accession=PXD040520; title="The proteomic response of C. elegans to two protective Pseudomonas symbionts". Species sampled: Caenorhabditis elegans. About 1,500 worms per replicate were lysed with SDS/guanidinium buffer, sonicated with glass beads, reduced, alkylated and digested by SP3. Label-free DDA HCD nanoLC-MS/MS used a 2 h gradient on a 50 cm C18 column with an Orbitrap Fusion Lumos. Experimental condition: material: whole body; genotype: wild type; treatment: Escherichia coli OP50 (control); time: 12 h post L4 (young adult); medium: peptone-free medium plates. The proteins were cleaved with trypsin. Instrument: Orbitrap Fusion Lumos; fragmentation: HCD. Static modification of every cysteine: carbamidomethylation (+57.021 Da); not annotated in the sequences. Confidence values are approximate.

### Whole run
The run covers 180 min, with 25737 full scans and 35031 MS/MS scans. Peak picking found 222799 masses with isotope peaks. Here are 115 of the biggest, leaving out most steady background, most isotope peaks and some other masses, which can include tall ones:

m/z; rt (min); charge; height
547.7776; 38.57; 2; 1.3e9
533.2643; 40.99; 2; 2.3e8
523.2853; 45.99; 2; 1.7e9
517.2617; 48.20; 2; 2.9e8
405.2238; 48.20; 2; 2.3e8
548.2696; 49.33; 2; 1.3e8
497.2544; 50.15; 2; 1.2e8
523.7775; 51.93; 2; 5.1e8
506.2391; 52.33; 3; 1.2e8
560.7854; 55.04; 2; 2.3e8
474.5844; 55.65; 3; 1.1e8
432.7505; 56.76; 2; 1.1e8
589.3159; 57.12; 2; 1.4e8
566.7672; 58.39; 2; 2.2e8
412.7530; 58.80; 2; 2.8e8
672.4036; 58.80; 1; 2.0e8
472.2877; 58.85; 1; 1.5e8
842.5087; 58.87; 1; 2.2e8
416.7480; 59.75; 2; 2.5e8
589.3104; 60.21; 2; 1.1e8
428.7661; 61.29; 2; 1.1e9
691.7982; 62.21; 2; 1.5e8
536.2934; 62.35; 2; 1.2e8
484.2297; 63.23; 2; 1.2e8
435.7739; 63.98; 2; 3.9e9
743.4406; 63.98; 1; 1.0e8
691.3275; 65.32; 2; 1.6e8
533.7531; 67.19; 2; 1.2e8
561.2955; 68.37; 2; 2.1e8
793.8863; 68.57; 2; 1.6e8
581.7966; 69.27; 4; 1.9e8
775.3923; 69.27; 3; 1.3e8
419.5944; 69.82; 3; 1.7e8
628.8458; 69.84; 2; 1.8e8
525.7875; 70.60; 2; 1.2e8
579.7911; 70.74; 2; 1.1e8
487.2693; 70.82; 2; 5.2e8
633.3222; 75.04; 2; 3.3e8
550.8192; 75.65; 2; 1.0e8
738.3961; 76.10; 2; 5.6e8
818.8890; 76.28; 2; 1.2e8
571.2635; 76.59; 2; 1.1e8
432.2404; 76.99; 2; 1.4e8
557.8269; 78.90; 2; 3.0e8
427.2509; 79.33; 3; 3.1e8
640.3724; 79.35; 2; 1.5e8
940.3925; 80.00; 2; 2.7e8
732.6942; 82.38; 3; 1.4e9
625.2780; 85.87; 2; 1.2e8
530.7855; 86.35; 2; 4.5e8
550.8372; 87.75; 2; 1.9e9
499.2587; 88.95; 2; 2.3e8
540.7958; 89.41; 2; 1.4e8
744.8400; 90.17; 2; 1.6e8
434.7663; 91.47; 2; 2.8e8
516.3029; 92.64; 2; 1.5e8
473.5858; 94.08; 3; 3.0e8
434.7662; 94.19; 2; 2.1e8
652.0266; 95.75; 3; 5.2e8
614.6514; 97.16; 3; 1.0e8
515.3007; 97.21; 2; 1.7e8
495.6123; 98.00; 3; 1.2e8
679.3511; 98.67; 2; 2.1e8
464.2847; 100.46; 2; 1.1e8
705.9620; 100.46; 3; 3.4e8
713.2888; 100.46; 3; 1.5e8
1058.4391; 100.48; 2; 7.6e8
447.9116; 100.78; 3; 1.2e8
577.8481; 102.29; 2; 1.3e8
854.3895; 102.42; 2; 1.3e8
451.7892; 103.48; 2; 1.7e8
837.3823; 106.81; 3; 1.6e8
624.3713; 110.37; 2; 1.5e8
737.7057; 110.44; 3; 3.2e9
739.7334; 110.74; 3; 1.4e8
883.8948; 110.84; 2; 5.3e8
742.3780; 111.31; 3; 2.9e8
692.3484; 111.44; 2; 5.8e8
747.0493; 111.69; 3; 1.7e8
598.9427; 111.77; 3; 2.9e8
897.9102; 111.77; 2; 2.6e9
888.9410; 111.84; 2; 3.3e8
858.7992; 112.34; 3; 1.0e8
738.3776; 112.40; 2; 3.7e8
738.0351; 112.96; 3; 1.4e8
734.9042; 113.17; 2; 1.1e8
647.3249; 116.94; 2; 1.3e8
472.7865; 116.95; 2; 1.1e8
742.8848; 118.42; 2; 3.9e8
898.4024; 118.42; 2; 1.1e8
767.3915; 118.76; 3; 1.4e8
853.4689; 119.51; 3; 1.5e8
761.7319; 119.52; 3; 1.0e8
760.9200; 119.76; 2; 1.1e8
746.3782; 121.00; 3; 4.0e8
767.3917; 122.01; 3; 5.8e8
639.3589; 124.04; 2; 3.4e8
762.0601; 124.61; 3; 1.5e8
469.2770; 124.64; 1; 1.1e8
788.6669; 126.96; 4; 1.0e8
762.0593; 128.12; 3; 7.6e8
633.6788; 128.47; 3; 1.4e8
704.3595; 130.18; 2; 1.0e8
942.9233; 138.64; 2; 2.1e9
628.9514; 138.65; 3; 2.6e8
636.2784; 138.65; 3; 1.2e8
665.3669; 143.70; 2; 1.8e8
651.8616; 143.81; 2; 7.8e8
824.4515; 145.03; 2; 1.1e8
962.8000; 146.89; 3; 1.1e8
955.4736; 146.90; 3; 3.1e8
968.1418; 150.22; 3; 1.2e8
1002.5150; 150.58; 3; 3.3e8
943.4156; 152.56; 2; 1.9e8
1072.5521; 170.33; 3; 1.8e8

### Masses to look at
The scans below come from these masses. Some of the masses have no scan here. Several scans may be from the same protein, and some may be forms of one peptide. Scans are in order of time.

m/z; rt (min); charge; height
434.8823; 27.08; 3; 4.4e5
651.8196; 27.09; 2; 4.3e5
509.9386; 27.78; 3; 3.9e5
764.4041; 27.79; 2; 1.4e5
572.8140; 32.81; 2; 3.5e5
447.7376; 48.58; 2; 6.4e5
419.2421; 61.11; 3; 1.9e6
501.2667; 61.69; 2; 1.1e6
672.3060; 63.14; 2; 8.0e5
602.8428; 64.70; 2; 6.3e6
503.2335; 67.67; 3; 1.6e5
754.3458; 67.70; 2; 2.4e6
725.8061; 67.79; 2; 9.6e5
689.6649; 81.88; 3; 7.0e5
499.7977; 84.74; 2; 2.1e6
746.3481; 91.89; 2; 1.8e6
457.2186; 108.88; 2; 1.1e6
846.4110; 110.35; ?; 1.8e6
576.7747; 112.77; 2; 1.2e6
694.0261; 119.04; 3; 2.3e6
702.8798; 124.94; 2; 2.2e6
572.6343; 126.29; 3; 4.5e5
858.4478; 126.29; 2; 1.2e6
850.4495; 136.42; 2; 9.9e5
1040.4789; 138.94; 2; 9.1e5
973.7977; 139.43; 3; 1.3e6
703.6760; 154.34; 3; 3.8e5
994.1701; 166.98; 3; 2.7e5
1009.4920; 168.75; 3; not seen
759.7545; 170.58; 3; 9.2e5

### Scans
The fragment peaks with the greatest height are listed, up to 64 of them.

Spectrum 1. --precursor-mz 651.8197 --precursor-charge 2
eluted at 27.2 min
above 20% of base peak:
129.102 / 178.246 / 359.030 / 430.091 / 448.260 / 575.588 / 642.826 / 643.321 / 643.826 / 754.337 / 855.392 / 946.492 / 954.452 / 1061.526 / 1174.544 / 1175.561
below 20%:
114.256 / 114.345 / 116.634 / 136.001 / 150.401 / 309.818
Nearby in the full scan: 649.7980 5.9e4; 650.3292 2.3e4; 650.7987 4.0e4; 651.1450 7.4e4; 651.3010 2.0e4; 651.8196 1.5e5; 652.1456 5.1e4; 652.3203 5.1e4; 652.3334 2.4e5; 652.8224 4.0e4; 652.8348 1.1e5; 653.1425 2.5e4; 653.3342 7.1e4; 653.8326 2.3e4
Best candidate: KGYVTGGSYQDK
Chance of being right: 0.90
From: Peptidase C1A papain C-terminal domain-containing protein (cpr-9, Q20950)
Assigned peaks: y1-H2O+ (129.102); b4+ (448.260); parent-H2O++ (642.826); parent-NH3++ (643.321); parent-NH3++ iso1 (643.826); y7+ (754.337); y8+ (855.392); y9+ (954.452); y11+ (1174.544)

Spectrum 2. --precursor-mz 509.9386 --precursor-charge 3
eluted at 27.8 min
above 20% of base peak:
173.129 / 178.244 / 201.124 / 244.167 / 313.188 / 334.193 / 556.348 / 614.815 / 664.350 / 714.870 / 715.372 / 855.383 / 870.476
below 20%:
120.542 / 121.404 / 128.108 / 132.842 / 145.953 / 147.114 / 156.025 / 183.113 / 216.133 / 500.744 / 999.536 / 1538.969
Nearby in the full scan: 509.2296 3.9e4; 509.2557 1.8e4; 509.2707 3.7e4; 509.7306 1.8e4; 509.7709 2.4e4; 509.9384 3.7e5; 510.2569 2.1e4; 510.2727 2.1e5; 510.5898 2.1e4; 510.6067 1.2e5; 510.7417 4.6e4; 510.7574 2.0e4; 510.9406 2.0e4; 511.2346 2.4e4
Best candidate: VTVTEQGEQPSKPK
Chance of being right: 0.99
From: Muscle M-line assembly protein unc-89 (unc-89, O01761)
Assigned peaks: y1+ (147.114); a2+ (173.129); b2-H2O+ (183.113); b2+ (201.124); SK internal (216.133); y2+ (244.167); PSK internal (313.188); y6-NH3++ (334.193); y5+ (556.348); y11++ (614.815); y12++ (664.350); y13++ (714.870); b7+ (715.372); y8+ (870.476)

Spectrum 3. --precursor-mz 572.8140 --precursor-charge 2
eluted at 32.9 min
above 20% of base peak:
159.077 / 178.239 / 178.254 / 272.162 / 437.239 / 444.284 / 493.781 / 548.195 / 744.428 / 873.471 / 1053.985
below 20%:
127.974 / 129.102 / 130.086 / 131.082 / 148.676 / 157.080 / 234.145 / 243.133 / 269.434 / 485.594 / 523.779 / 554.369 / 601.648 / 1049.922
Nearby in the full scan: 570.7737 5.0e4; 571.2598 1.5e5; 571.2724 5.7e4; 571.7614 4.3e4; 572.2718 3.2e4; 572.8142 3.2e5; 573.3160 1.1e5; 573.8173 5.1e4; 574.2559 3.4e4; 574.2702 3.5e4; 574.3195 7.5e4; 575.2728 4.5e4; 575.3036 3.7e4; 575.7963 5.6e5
Best candidate: SALEGDKPLSK
Chance of being right: 0.99
From: NADH dehydrogenase [ubiquinone] 1 beta subcomplex subunit 10 (ndub-10, Q93831)
Assigned peaks: y1-H2O+ (129.102); y1-NH3+ (130.086); a2+ (131.082); b2+ (159.077); y2+ (234.145); LE internal (243.133); b3+ (272.162); y8++ (437.239); y4+ (444.284); y9++ (493.781); y5-H2O+ (554.369); y7+ (744.428); y8+ (873.471)

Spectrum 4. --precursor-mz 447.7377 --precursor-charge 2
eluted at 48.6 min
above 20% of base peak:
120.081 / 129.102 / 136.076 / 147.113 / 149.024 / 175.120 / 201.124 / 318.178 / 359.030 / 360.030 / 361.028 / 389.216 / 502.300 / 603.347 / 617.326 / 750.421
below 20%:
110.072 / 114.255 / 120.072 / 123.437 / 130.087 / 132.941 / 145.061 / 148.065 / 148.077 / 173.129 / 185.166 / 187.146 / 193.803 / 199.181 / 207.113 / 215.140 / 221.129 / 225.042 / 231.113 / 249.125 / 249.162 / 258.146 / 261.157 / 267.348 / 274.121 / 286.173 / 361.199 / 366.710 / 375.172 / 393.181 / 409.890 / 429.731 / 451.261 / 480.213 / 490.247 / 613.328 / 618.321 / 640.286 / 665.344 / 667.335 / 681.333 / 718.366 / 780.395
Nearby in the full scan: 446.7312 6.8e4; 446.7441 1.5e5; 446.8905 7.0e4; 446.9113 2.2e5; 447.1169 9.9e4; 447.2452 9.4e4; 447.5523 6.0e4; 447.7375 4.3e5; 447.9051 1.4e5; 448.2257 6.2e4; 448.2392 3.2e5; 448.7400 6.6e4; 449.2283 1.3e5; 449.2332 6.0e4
Best candidate: GSFTLAGNK
Chance of being right: 0.99
From: Transthyretin-like family protein (ttr-18, Q17473)
Assigned peaks: immonium F (120.081); y1-H2O+ (129.102); y1-NH3+ (130.087); b2+ (145.061); y1+ (147.113); TL-CO internal (187.146); TL internal (215.140); FT-CO internal (221.129); FT-H2O internal (231.113); FT internal (249.125); y2+ (261.157); b3-H2O+ (274.121); y3+ (318.178); y7-H2O++ (366.710); b4-H2O+ (375.172); y4+ (389.216); b4+ (393.181); y5+ (502.300); y6+ (603.347); y7+ (750.421)

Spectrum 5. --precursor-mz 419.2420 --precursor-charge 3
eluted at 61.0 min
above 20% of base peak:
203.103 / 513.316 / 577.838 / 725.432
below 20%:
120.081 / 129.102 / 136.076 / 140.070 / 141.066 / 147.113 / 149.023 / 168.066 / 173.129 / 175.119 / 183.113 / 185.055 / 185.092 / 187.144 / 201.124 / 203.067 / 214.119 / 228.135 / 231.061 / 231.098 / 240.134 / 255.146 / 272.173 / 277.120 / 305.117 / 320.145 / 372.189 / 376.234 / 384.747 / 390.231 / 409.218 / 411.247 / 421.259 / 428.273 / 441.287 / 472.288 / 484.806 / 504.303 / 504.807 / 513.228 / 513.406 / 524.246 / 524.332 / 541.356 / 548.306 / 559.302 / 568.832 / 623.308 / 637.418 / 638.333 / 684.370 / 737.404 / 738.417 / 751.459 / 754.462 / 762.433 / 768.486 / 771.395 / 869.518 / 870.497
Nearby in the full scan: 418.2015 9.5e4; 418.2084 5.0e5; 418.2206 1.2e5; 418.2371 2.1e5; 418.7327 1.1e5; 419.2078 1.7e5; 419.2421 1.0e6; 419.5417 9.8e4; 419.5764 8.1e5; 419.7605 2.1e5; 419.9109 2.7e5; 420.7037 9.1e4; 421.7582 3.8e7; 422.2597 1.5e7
Best candidate: TEGSLNIIRPR
Chance of being right: 0.99
From: Muscle M-line assembly protein unc-89 (unc-89, O01761)
Assigned peaks: SL-CO internal (173.129); y1+ (175.119); SL-H2O internal (183.113); SL internal (201.124); a2+ (203.103); LN internal (228.135); b2+ (231.098); y2-NH3+ (255.146); y2+ (272.173); GSLN internal (372.189); y6-NH3++ (376.234); y6++ (384.747); y3-NH3+ (411.247); y3+ (428.273); y7++ (441.287); y8++ (484.806); y9-NH3++ (504.807); y9++ (513.316); y4-NH3+ (524.332); y4+ (541.356); y10-H2O++ (568.832); y10++ (577.838); y5-NH3+ (637.418); y6-NH3+ (751.459); y6+ (768.486)

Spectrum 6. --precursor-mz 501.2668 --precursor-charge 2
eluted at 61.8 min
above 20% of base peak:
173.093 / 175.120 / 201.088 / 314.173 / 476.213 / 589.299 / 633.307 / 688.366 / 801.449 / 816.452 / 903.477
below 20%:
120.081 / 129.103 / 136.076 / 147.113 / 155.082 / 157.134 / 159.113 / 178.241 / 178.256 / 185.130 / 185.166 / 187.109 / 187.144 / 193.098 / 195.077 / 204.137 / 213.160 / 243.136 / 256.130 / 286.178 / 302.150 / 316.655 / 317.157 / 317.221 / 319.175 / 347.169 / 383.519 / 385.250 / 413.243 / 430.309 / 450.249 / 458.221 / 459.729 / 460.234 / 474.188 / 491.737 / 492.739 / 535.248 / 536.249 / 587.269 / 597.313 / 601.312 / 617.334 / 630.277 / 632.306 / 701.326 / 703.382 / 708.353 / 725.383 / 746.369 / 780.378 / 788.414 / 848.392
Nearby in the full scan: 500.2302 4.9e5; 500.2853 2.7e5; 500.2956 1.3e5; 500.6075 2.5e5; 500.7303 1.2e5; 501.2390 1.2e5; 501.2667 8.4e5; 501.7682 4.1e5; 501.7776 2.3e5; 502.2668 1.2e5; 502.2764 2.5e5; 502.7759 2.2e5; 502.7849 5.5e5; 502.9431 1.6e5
Best candidate: AELVIEGDR
Chance of being right: 0.99
From: Muscle M-line assembly protein unc-89 (unc-89, O01761)
Assigned peaks: a2+ (173.093); y1+ (175.120); LV-CO internal (185.166); b2+ (201.088); LV internal (213.160); EL internal (243.136); a3+ (286.178); b3+ (314.173); y3+ (347.169); a4+ (385.250); b4+ (413.243); y4+ (476.213); y5+ (589.299); y6+ (688.366); y7+ (801.449)

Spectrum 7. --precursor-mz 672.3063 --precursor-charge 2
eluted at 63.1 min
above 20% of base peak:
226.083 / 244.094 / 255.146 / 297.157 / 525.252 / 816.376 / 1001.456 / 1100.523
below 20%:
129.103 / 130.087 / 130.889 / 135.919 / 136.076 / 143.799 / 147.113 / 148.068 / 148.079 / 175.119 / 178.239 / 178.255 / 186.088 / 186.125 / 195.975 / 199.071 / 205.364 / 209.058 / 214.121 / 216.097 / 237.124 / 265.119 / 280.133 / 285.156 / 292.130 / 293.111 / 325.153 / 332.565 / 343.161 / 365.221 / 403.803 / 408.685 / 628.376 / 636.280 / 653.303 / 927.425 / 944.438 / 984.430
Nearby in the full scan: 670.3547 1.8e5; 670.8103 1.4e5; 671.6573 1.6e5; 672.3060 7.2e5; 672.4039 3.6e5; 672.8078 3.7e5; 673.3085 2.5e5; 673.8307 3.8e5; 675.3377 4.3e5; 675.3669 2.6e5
Best candidate: ENVGQYQCFAK
Chance of being right: 0.99
From: Muscle M-line assembly protein unc-89 (unc-89, O01761)
Assigned peaks: y1-H2O+ (129.103); y1-NH3+ (130.087); immonium Y (136.076); y1+ (147.113); GQ internal (186.088); NV-CO internal (186.125); NV internal (214.121); a2+ (216.097); b2-H2O+ (226.083); b2+ (244.094); VGQ internal (285.156); QY internal (292.130); b3-H2O+ (325.153); b3+ (343.161); y3+ (365.221); y6++ (408.685); y4+ (525.252); y5-NH3+ (636.280); y5+ (653.303); y6+ (816.376); y7+ (944.438); y8-NH3+ (984.430); y8+ (1001.456); y9+ (1100.523)

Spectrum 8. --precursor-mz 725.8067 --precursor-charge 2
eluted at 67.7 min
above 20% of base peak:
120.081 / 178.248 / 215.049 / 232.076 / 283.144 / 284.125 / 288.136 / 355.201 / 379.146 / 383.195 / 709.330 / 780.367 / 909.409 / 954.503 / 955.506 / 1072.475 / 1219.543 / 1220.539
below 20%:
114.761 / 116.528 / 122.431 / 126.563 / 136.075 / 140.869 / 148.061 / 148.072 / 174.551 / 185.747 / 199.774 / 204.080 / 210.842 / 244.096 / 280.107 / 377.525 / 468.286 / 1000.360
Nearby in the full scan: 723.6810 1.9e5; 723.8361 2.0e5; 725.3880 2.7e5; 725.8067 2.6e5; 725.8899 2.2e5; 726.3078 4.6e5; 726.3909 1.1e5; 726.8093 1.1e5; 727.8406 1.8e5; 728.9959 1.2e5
Best candidate: ACFYEANEQYR
Chance of being right: 0.99
From: NADH dehydrogenase [ubiquinone] 1 beta subcomplex subunit 10 (ndub-10, Q93831)
Assigned peaks: immonium F (120.081); immonium Y (136.075); a2+ (204.080); b2+ (232.076); b3+ (379.146); y5+ (709.330); y6+ (780.367); y7+ (909.409); y8+ (1072.475); y9+ (1219.543)

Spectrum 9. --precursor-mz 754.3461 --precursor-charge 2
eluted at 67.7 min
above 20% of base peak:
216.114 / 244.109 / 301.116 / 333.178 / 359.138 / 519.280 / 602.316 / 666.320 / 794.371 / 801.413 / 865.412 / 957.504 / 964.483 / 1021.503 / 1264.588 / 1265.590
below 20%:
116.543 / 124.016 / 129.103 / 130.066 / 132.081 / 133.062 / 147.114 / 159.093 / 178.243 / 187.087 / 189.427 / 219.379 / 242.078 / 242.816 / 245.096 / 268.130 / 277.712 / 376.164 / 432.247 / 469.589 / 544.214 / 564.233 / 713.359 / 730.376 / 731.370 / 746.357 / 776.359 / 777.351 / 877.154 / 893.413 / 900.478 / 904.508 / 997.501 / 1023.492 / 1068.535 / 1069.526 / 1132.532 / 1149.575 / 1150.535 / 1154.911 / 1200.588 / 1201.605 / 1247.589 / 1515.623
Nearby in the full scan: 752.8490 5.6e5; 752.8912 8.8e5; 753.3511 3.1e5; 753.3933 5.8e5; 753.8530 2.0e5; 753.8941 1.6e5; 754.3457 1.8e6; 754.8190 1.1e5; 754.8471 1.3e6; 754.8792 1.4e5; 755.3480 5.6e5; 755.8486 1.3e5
Best candidate: GWDQGVAQM(+15.99)SVGEK
Chance of being right: 0.99
From: peptidylprolyl isomerase (fkb-2, Q9U2Q8)
Assigned peaks: y1-H2O+ (129.103); y1+ (147.114); immonium W (159.093); a2+ (216.114); b2+ (244.109); DQG internal (301.116); y3+ (333.178); b3+ (359.138); y4+ (432.247); y5+ (519.280); b5+ (544.214); y6-CH4SO+ (602.316); y6+ (666.320); y7-CH4SO+ (730.376); y7-H2O+ (776.359); y7-NH3+ (777.351); y7+ (794.371); y8-CH4SO+ (801.413); y8+ (865.412); y9-CH4SO+ (900.478); y10-CH4SO+ (957.504); y9+ (964.483); y10+ (1021.503); y11-NH3+ (1132.532); y11+ (1149.575); y12-CH4SO+ (1200.588); y12+ (1264.588); y12+ iso1 (1265.590)

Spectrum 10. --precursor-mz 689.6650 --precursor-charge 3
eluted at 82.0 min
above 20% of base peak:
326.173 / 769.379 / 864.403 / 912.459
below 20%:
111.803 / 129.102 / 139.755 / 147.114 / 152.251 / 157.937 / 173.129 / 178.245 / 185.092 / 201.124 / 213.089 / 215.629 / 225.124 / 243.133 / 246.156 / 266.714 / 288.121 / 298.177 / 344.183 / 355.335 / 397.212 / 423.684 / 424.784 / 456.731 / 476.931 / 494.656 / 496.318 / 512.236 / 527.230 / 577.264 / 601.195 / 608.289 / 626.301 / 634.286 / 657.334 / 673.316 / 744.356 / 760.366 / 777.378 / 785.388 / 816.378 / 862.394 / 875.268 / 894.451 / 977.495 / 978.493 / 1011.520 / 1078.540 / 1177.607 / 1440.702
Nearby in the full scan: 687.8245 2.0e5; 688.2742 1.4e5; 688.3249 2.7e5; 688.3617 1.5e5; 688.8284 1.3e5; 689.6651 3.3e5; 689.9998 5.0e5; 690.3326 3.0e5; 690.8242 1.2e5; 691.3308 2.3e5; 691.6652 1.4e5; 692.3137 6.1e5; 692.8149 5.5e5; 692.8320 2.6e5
Best candidate: (+42.01)-SLTADPPACTVPAAGGSSTHK
Chance of being right: 0.90
From: Sperm-specific class P protein 9/11 (ssp-9, Q23058) (or a close relative)
Assigned peaks: y1-H2O+ (129.102); y1+ (147.114); TV-CO internal (173.129); DP-CO internal (185.092); TV internal (201.124); DP internal (213.089); b2-H2O+ (225.124); b2+ (243.133); TAD internal (288.121); TVP internal (298.177); b3-H2O+ (326.173); b3+ (344.183); b4-H2O+ (397.212); y10++ (456.731); b5-H2O+ (512.236); PPACT internal (527.230); PPACTV internal (626.301); y7+ (673.316); y8+ (744.356); y16-H2O++ (760.366); y16++ (769.379); b8-H2O+ (777.378); y18++ (862.394); y10-H2O+ (894.451); y10+ (912.459); y11+ (1011.520); y15+ (1440.702)

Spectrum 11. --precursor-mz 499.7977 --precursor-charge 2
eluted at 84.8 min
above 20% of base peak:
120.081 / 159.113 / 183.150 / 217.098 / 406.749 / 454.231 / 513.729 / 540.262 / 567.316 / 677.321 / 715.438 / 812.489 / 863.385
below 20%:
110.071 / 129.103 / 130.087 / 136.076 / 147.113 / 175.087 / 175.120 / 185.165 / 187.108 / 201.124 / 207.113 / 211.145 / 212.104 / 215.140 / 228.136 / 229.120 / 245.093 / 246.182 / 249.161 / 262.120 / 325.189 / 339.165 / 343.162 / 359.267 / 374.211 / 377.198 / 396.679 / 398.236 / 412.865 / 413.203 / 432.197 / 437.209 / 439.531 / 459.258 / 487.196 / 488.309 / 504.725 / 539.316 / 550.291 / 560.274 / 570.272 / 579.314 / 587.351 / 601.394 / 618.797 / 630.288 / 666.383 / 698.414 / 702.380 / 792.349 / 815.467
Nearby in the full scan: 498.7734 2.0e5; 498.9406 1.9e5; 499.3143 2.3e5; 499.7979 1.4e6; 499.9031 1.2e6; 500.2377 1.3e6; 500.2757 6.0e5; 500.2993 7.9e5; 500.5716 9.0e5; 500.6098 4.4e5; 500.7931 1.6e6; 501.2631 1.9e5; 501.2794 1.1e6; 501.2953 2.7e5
Best candidate: SVPNLEIVK
Chance of being right: 0.99
From: 26S rRNA (cytosine-C(5))-methyltransferase nsun-1 (nsun-1, Q9TYV5)
Assigned peaks: y1-H2O+ (129.103); y1-NH3+ (130.087); y1+ (147.113); a2+ (159.113); b2+ (187.108); y2+ (246.182); PNL internal (325.189); y3+ (359.267); y7-NH3++ (398.236); y7++ (406.749); PNLE internal (454.231); y4+ (488.309); PNLEI internal (567.316); y5+ (601.394); PNLEIV internal (666.383); y6-NH3+ (698.414); y6+ (715.438); y7+ (812.489)

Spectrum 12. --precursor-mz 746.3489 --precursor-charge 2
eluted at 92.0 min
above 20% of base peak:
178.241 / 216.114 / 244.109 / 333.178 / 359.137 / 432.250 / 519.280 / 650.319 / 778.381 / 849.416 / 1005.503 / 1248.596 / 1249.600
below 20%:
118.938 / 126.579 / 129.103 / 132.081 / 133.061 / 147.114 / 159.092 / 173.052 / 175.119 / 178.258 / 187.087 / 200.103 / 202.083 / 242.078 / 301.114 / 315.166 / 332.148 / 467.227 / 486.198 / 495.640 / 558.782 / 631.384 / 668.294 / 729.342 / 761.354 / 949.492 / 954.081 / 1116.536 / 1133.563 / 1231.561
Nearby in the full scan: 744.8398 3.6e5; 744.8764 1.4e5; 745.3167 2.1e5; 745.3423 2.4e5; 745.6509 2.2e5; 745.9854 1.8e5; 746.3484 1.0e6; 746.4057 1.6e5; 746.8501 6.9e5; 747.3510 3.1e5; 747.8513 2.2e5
Relative to scan 9, this peptide measures about 15.99 Da lighter. Shared peaks include scan 9's b2+, b3+, y1+, y3+, y4+ and y5+. Moved by the same mass: scan 9's y6+ to 650.319, y7+ to 778.381, y8+ to 849.416, y10+ to 1005.503, y11+ to 1133.563.
Best candidate: GWDQGVAQMSVGEK
Chance of being right: 0.99
From: peptidylprolyl isomerase (fkb-2, Q9U2Q8)
Assigned peaks: y1-H2O+ (129.103); y1+ (147.114); immonium W (159.092); AQ internal (200.103); a2+ (216.114); b2+ (244.109); DQG internal (301.114); y3-H2O+ (315.166); y3+ (333.178); b3+ (359.137); y4+ (432.250); y5+ (519.280); y11-NH3++ (558.782); y6+ (650.319); y7-NH3+ (761.354); y7+ (778.381); y8+ (849.416); y10+ (1005.503); y11-NH3+ (1116.536); y11+ (1133.563); y12-NH3+ (1231.561); y12+ (1248.596); y12+ iso1 (1249.600)

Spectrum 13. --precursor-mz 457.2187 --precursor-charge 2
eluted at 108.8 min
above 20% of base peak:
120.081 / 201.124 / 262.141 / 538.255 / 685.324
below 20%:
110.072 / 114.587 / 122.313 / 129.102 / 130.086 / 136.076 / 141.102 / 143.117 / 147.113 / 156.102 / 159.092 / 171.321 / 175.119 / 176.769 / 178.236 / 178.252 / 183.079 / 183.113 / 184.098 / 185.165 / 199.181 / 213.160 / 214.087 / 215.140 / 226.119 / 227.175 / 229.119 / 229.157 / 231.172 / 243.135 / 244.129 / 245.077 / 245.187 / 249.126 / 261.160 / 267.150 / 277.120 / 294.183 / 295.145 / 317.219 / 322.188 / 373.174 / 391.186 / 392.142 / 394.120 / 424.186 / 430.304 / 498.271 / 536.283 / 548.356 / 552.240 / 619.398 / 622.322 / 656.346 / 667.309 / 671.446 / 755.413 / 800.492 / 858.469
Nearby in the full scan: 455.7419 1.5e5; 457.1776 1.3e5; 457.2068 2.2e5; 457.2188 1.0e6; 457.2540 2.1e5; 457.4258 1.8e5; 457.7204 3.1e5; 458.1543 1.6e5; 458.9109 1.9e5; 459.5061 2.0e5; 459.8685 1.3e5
Best candidate: VEFEFDK
Chance of being right: 0.30
From: RNA-directed RNA polymerase (ego-1, G5EBQ3), if the peptide is right
Assigned peaks: immonium F (120.081); y1-H2O+ (129.102); y1-NH3+ (130.086); y1+ (147.113); a2+ (201.124); b2+ (229.119); y2-H2O+ (244.129); EF-CO internal (249.126); y2+ (262.141); EF internal (277.120); FEF internal (424.186); y4+ (538.255); y5-H2O+ (667.309); y5+ (685.324)

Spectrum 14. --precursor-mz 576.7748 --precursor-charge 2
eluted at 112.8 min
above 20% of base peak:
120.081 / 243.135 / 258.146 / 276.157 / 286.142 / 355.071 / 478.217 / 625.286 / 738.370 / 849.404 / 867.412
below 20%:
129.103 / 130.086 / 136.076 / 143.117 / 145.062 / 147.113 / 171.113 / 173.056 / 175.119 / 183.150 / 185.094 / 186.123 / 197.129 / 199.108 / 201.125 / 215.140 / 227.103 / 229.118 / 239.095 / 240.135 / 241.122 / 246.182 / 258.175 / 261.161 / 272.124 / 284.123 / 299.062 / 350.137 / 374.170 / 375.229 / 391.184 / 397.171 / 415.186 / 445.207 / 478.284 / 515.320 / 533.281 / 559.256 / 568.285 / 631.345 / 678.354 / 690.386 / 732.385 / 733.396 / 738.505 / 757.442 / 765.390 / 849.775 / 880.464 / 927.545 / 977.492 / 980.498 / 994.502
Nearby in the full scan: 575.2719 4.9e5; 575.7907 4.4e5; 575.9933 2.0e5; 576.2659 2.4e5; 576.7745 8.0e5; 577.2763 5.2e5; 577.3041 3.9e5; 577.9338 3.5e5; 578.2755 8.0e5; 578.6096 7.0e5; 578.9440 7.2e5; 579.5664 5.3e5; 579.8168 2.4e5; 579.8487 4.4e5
Best candidate: DGLELFSDEK
Chance of being right: 0.99
From: Muscle M-line assembly protein unc-89 (unc-89, O01761)
Assigned peaks: immonium F (120.081); y1-H2O+ (129.103); y1-NH3+ (130.086); GL-CO internal (143.117); a2+ (145.062); y1+ (147.113); GL internal (171.113); b2+ (173.056); LE-CO internal (215.140); LE internal (243.135); a3+ (258.146); LF internal (261.161); y2+ (276.157); b3+ (286.142); FSD internal (350.137); y3+ (391.184); b4-H2O+ (397.171); b4+ (415.186); y4+ (478.217); y5+ (625.286); y6+ (738.370); y7-H2O+ (849.404); y7+ (867.412); y8+ (980.498)

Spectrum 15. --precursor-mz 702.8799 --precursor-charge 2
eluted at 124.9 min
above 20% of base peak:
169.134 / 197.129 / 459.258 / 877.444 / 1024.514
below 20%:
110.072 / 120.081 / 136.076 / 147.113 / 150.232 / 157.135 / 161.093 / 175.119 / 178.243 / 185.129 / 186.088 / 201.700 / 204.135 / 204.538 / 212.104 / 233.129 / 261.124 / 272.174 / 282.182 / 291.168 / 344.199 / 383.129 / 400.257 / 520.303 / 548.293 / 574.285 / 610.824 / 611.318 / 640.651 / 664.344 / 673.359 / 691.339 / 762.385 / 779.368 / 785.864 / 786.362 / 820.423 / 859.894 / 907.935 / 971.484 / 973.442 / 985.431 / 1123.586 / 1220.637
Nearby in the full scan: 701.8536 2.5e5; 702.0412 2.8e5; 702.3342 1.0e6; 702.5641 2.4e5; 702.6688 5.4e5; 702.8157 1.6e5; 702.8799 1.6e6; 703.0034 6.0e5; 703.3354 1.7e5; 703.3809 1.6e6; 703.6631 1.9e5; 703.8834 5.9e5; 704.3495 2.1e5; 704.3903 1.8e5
Best candidate: IAPVFGFVDPAGSK
Chance of being right: 0.99
From: Sperm-specific class P protein 9/11 (ssp-9, Q23058)
Assigned peaks: immonium F (120.081); y1+ (147.113); a2+ (157.135); PV-CO internal (169.134); b2+ (185.129); PV internal (197.129); b3+ (282.182); y3+ (291.168); PVF internal (344.199); y5+ (459.258); PVFGF internal (548.293); y6+ (574.285); y12++ (610.824); y7+ (673.359); y8+ (820.423); y9+ (877.444); y10+ (1024.514); y11+ (1123.586); y12+ (1220.637)

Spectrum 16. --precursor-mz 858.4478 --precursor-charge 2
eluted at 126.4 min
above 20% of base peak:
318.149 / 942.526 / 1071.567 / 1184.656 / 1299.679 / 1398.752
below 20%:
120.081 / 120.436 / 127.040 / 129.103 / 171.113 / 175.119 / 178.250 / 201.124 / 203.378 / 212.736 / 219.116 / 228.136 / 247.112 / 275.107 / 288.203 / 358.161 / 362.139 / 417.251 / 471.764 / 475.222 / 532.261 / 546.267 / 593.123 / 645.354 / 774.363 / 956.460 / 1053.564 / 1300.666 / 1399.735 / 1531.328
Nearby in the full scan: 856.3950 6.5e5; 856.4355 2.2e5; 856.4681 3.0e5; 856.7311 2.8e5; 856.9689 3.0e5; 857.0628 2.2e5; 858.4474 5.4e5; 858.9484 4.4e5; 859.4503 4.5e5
Best candidate: AVM(+15.99)VDLEPTVIDEIR
Chance of being right: 0.99
From: Tubulin alpha-3 chain (mec-12, P91910)
Assigned peaks: b2+ (171.113); y1+ (175.119); TV internal (201.124); VM(+15.99)-CO internal (219.116); VM(+15.99) internal (247.112); y2+ (288.203); b3+ (318.149); DLE internal (358.161); M(+15.99)VD internal (362.139); y3+ (417.251); y8++ (471.764); M(+15.99)VDL internal (475.222); y5+ (645.354); b7+ (774.363); y8+ (942.526); y9-H2O+ (1053.564); y9+ (1071.567); y10+ (1184.656); y11+ (1299.679); y12+ (1398.752)

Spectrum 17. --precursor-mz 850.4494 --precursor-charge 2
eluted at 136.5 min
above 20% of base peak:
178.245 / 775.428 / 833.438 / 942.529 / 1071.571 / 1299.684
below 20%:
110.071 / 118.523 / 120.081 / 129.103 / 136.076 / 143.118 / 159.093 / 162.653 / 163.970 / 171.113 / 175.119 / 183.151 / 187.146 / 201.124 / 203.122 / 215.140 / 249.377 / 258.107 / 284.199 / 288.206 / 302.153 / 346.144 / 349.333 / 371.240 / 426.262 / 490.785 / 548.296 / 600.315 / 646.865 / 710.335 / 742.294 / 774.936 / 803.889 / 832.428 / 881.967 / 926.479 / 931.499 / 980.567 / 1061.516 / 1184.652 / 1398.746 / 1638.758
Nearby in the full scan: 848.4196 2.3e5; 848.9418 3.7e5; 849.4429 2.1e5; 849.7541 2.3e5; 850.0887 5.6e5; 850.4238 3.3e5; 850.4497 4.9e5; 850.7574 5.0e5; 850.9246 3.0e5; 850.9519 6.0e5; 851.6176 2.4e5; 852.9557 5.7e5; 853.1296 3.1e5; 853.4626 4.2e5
Against scan 16, the neutral mass is about 16.00 Da lighter. Shared peaks include scan 16's b2+, y1+, y2+, y8+, y9+, y10+, y11+ and y12+. Shifted by that mass: scan 16's b3+ to 302.153.
Best candidate: AVMVDLEPTVIDEIR
Chance of being right: 0.99
From: Tubulin alpha-3 chain (mec-12, P91910)
Assigned peaks: a2+ (143.118); b2+ (171.113); y1+ (175.119); y2+ (288.206); b3+ (302.153); MVD internal (346.144); y8+ (942.529); y9+ (1071.571); y10+ (1184.652); y11+ (1299.684); y12+ (1398.746)

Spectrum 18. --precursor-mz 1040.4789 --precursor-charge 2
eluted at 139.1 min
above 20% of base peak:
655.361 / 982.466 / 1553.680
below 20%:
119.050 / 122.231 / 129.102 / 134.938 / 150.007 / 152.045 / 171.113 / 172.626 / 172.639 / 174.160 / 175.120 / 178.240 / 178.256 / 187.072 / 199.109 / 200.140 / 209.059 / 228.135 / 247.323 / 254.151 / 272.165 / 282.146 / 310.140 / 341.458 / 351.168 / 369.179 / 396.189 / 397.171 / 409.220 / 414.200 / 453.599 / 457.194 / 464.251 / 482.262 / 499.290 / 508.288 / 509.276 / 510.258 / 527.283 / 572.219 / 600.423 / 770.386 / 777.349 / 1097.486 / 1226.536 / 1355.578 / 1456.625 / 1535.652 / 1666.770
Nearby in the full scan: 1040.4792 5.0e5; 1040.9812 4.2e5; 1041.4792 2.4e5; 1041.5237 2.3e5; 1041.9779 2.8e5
Best candidate: EGINLPTEEDPDDFVFSR
Chance of being right: 0.99
From: Kynurenine--oxoglutarate transaminase (nkat-3, Q8MP09)
Assigned peaks: GI internal (171.113); y1+ (175.120); b2+ (187.072); PT internal (199.109); IN-CO internal (200.140); IN internal (228.135); a3+ (272.165); b3-H2O+ (282.146); b4-H2O+ (396.189); b4-NH3+ (397.171); y3+ (409.220); b4+ (414.200); PTEE internal (457.194); a5+ (499.290); y4+ (508.288); b5-H2O+ (509.276); b5-NH3+ (510.258); b5+ (527.283); PTEED internal (572.219); y5+ (655.361); y6+ (770.386); y13++ (777.349); y8+ (982.466); y9+ (1097.486); y10+ (1226.536); y11+ (1355.578); y12+ (1456.625); y13+ (1553.680); y14+ (1666.770)

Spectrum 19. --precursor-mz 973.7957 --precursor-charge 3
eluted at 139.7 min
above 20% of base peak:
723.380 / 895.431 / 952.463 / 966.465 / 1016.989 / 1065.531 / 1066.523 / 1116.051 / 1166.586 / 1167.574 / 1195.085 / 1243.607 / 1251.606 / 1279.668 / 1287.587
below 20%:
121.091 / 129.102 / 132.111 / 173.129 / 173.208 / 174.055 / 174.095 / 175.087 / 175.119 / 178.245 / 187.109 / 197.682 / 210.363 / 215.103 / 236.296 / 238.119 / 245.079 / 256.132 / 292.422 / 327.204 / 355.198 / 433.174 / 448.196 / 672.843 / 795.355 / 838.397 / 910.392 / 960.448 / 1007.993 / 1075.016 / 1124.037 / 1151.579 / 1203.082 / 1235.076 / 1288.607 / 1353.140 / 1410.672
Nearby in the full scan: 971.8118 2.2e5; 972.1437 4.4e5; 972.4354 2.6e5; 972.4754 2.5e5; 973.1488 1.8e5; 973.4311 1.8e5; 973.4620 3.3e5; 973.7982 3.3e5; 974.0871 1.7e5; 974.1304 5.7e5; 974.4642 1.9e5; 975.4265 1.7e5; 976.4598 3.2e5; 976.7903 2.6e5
Best candidate: no peptide assigned

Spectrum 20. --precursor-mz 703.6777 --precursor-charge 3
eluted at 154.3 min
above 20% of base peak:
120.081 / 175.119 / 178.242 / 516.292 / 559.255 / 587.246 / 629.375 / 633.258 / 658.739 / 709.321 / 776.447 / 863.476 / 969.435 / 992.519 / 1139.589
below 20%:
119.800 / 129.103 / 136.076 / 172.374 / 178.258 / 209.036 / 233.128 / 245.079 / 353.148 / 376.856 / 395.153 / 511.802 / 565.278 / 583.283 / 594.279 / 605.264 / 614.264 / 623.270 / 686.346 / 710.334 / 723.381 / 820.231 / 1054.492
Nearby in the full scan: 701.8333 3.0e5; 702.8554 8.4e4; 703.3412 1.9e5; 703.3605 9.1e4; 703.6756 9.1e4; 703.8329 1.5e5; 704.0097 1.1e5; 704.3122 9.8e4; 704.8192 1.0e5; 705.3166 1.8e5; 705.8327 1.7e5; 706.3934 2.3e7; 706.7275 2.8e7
Best candidate: unassigned

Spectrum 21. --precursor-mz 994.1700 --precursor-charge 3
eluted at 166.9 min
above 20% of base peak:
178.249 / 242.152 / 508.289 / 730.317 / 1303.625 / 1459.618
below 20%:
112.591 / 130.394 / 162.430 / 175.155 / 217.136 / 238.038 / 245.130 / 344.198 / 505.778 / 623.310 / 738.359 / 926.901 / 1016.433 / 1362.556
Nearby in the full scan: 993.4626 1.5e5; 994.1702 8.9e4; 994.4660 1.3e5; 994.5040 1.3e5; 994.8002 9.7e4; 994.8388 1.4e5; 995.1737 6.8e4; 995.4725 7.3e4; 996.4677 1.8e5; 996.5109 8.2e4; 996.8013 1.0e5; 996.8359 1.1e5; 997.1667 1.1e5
Best candidate: IQISLSPDGVATLLIPSCVYDDDGIYR
Chance of being right: 0.60
From: Muscle M-line assembly protein unc-89 (unc-89, O01761), if the peptide is right
Assigned peaks: b2+ (242.152); y4+ (508.289); y5+ (623.310); y12++ (730.317); y8+ (1016.433); y11+ (1362.556); y12+ (1459.618)

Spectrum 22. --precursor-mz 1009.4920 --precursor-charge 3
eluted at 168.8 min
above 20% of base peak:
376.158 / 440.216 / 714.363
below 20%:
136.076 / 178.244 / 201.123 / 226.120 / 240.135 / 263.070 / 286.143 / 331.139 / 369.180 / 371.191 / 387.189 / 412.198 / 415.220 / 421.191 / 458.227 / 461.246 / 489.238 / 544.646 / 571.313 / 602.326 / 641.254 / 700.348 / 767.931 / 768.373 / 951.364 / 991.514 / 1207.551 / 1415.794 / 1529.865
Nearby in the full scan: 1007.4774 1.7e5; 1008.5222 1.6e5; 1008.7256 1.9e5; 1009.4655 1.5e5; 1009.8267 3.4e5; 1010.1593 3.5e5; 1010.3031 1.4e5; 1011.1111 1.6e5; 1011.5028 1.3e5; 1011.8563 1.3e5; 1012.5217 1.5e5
Best candidate: (+42.01)-SGVTAIEIPQWIQDNQEDFVPPVCNK
Chance of being right: 0.90
From: 3-hydroxyanthranilate 3,4-dioxygenase (haao-1, Q19341)
Assigned peaks: VT internal (201.123); PQ internal (226.120); b3+ (286.143); b4-H2O+ (369.180); b4+ (387.189); PQW internal (412.198); TAIE internal (415.220); y3+ (421.191); b5-H2O+ (440.216); b5+ (458.227); b6+ (571.313); b7+ (700.348); y6+ (714.363); PQWIQD internal (768.373)
Probably co-isolated: DM(+15.99)IILPELVGGVIGIYNGK (2+), giving b2+ (263.070); b3+ (376.158); b4+ (489.238); b5+ (602.326); y14+ (1415.794)

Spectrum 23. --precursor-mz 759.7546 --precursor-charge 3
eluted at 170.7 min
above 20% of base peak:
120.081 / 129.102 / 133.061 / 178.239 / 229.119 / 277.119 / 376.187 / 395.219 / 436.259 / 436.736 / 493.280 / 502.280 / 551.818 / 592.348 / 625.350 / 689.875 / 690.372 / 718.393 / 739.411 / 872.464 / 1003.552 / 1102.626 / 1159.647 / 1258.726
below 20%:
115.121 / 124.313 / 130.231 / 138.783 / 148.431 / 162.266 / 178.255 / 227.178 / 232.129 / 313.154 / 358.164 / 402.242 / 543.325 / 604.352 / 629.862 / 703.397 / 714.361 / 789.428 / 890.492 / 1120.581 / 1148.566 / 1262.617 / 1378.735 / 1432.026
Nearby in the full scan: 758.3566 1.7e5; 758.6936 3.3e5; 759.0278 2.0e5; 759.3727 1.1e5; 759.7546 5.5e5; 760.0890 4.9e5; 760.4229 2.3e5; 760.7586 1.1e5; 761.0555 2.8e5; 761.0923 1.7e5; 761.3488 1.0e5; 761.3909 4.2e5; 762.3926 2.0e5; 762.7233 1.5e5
Best candidate: GVPPQIPANATLVFEVELLGVN
Chance of being right: 0.90
From: peptidylprolyl isomerase (fkb-2, Q9U2Q8)
Assigned peaks: immonium F (120.081); a2+ (129.102); y1+ (133.061); y2+ (232.129); EVE internal (358.164); VFE internal (376.187); y4+ (402.242); PPQI internal (436.259); b6+ (592.348); y8+ (872.464); b12+ (1159.647); b13+ (1258.726)

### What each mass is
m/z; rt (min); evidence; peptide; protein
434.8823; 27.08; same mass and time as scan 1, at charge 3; KGYVTGGSYQDK; cpr-9
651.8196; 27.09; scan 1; KGYVTGGSYQDK; cpr-9
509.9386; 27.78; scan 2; VTVTEQGEQPSKPK; unc-89
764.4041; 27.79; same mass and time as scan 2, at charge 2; VTVTEQGEQPSKPK; unc-89
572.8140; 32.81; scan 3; SALEGDKPLSK; ndub-10
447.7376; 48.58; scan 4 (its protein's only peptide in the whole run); GSFTLAGNK; ttr-18 (rests on one peptide)
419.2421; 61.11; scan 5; TEGSLNIIRPR; unc-89
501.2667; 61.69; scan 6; AELVIEGDR; unc-89
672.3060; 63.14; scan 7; ENVGQYQCFAK; unc-89
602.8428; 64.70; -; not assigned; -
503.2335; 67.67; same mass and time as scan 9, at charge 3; GWDQGVAQM(+15.99)SVGEK; fkb-2
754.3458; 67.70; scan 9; GWDQGVAQM(+15.99)SVGEK; fkb-2
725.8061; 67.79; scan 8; ACFYEANEQYR; ndub-10
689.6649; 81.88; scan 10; (+42.01)-SLTADPPACTVPAAGGSSTHK; ssp-9 (or a close relative)
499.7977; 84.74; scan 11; SVPNLEIVK; nsun-1
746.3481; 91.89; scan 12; GWDQGVAQMSVGEK; fkb-2
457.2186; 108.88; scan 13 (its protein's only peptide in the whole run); VEFEFDK (only a guess); ego-1, if the peptide is right (rests on one peptide)
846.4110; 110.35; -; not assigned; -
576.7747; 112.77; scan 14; DGLELFSDEK; unc-89
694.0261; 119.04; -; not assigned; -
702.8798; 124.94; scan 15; IAPVFGFVDPAGSK; ssp-9
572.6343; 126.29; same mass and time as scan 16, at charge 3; AVM(+15.99)VDLEPTVIDEIR; mec-12
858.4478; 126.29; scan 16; AVM(+15.99)VDLEPTVIDEIR; mec-12
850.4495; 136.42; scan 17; AVMVDLEPTVIDEIR; mec-12
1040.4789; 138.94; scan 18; EGINLPTEEDPDDFVFSR; nkat-3
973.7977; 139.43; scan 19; not assigned; -
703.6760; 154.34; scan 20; not assigned; -
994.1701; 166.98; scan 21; IQISLSPDGVATLLIPSCVYDDDGIYR (uncertain); unc-89, if the peptide is right
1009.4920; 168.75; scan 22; (+42.01)-SGVTAIEIPQWIQDNQEDFVPPVCNK; haao-1
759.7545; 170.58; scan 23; GVPPQIPANATLVFEVELLGVN; fkb-2

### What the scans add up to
- Scans 2, 5, 6, 7 and 14: 5 peptides of Muscle M-line assembly protein unc-89 (unc-89, O01761). These scans cover residues 5159-5172, 5961-5970, 6011-6019, 6125-6135 and 6479-6489 of its 8081 residues. Scan 21 may belong here too.
- Scans 3 and 8: 2 peptides of NADH dehydrogenase [ubiquinone] 1 beta subcomplex subunit 10 (ndub-10, Q93831). These scans cover residues 87-97 and 223-233 of its 260 residues.
- Scans 9, 12 and 23: 2 peptides of peptidylprolyl isomerase (fkb-2, Q9U2Q8). These scans cover residues 59-72 and 87-108 of its 108 residues.
- Scans 10 and 15: 2 peptides of Sperm-specific class P protein 9/11 (ssp-9, Q23058). These scans cover residues 2-22 and 45-58 of its 109 residues. 1 of the peptides could also come from a close relative.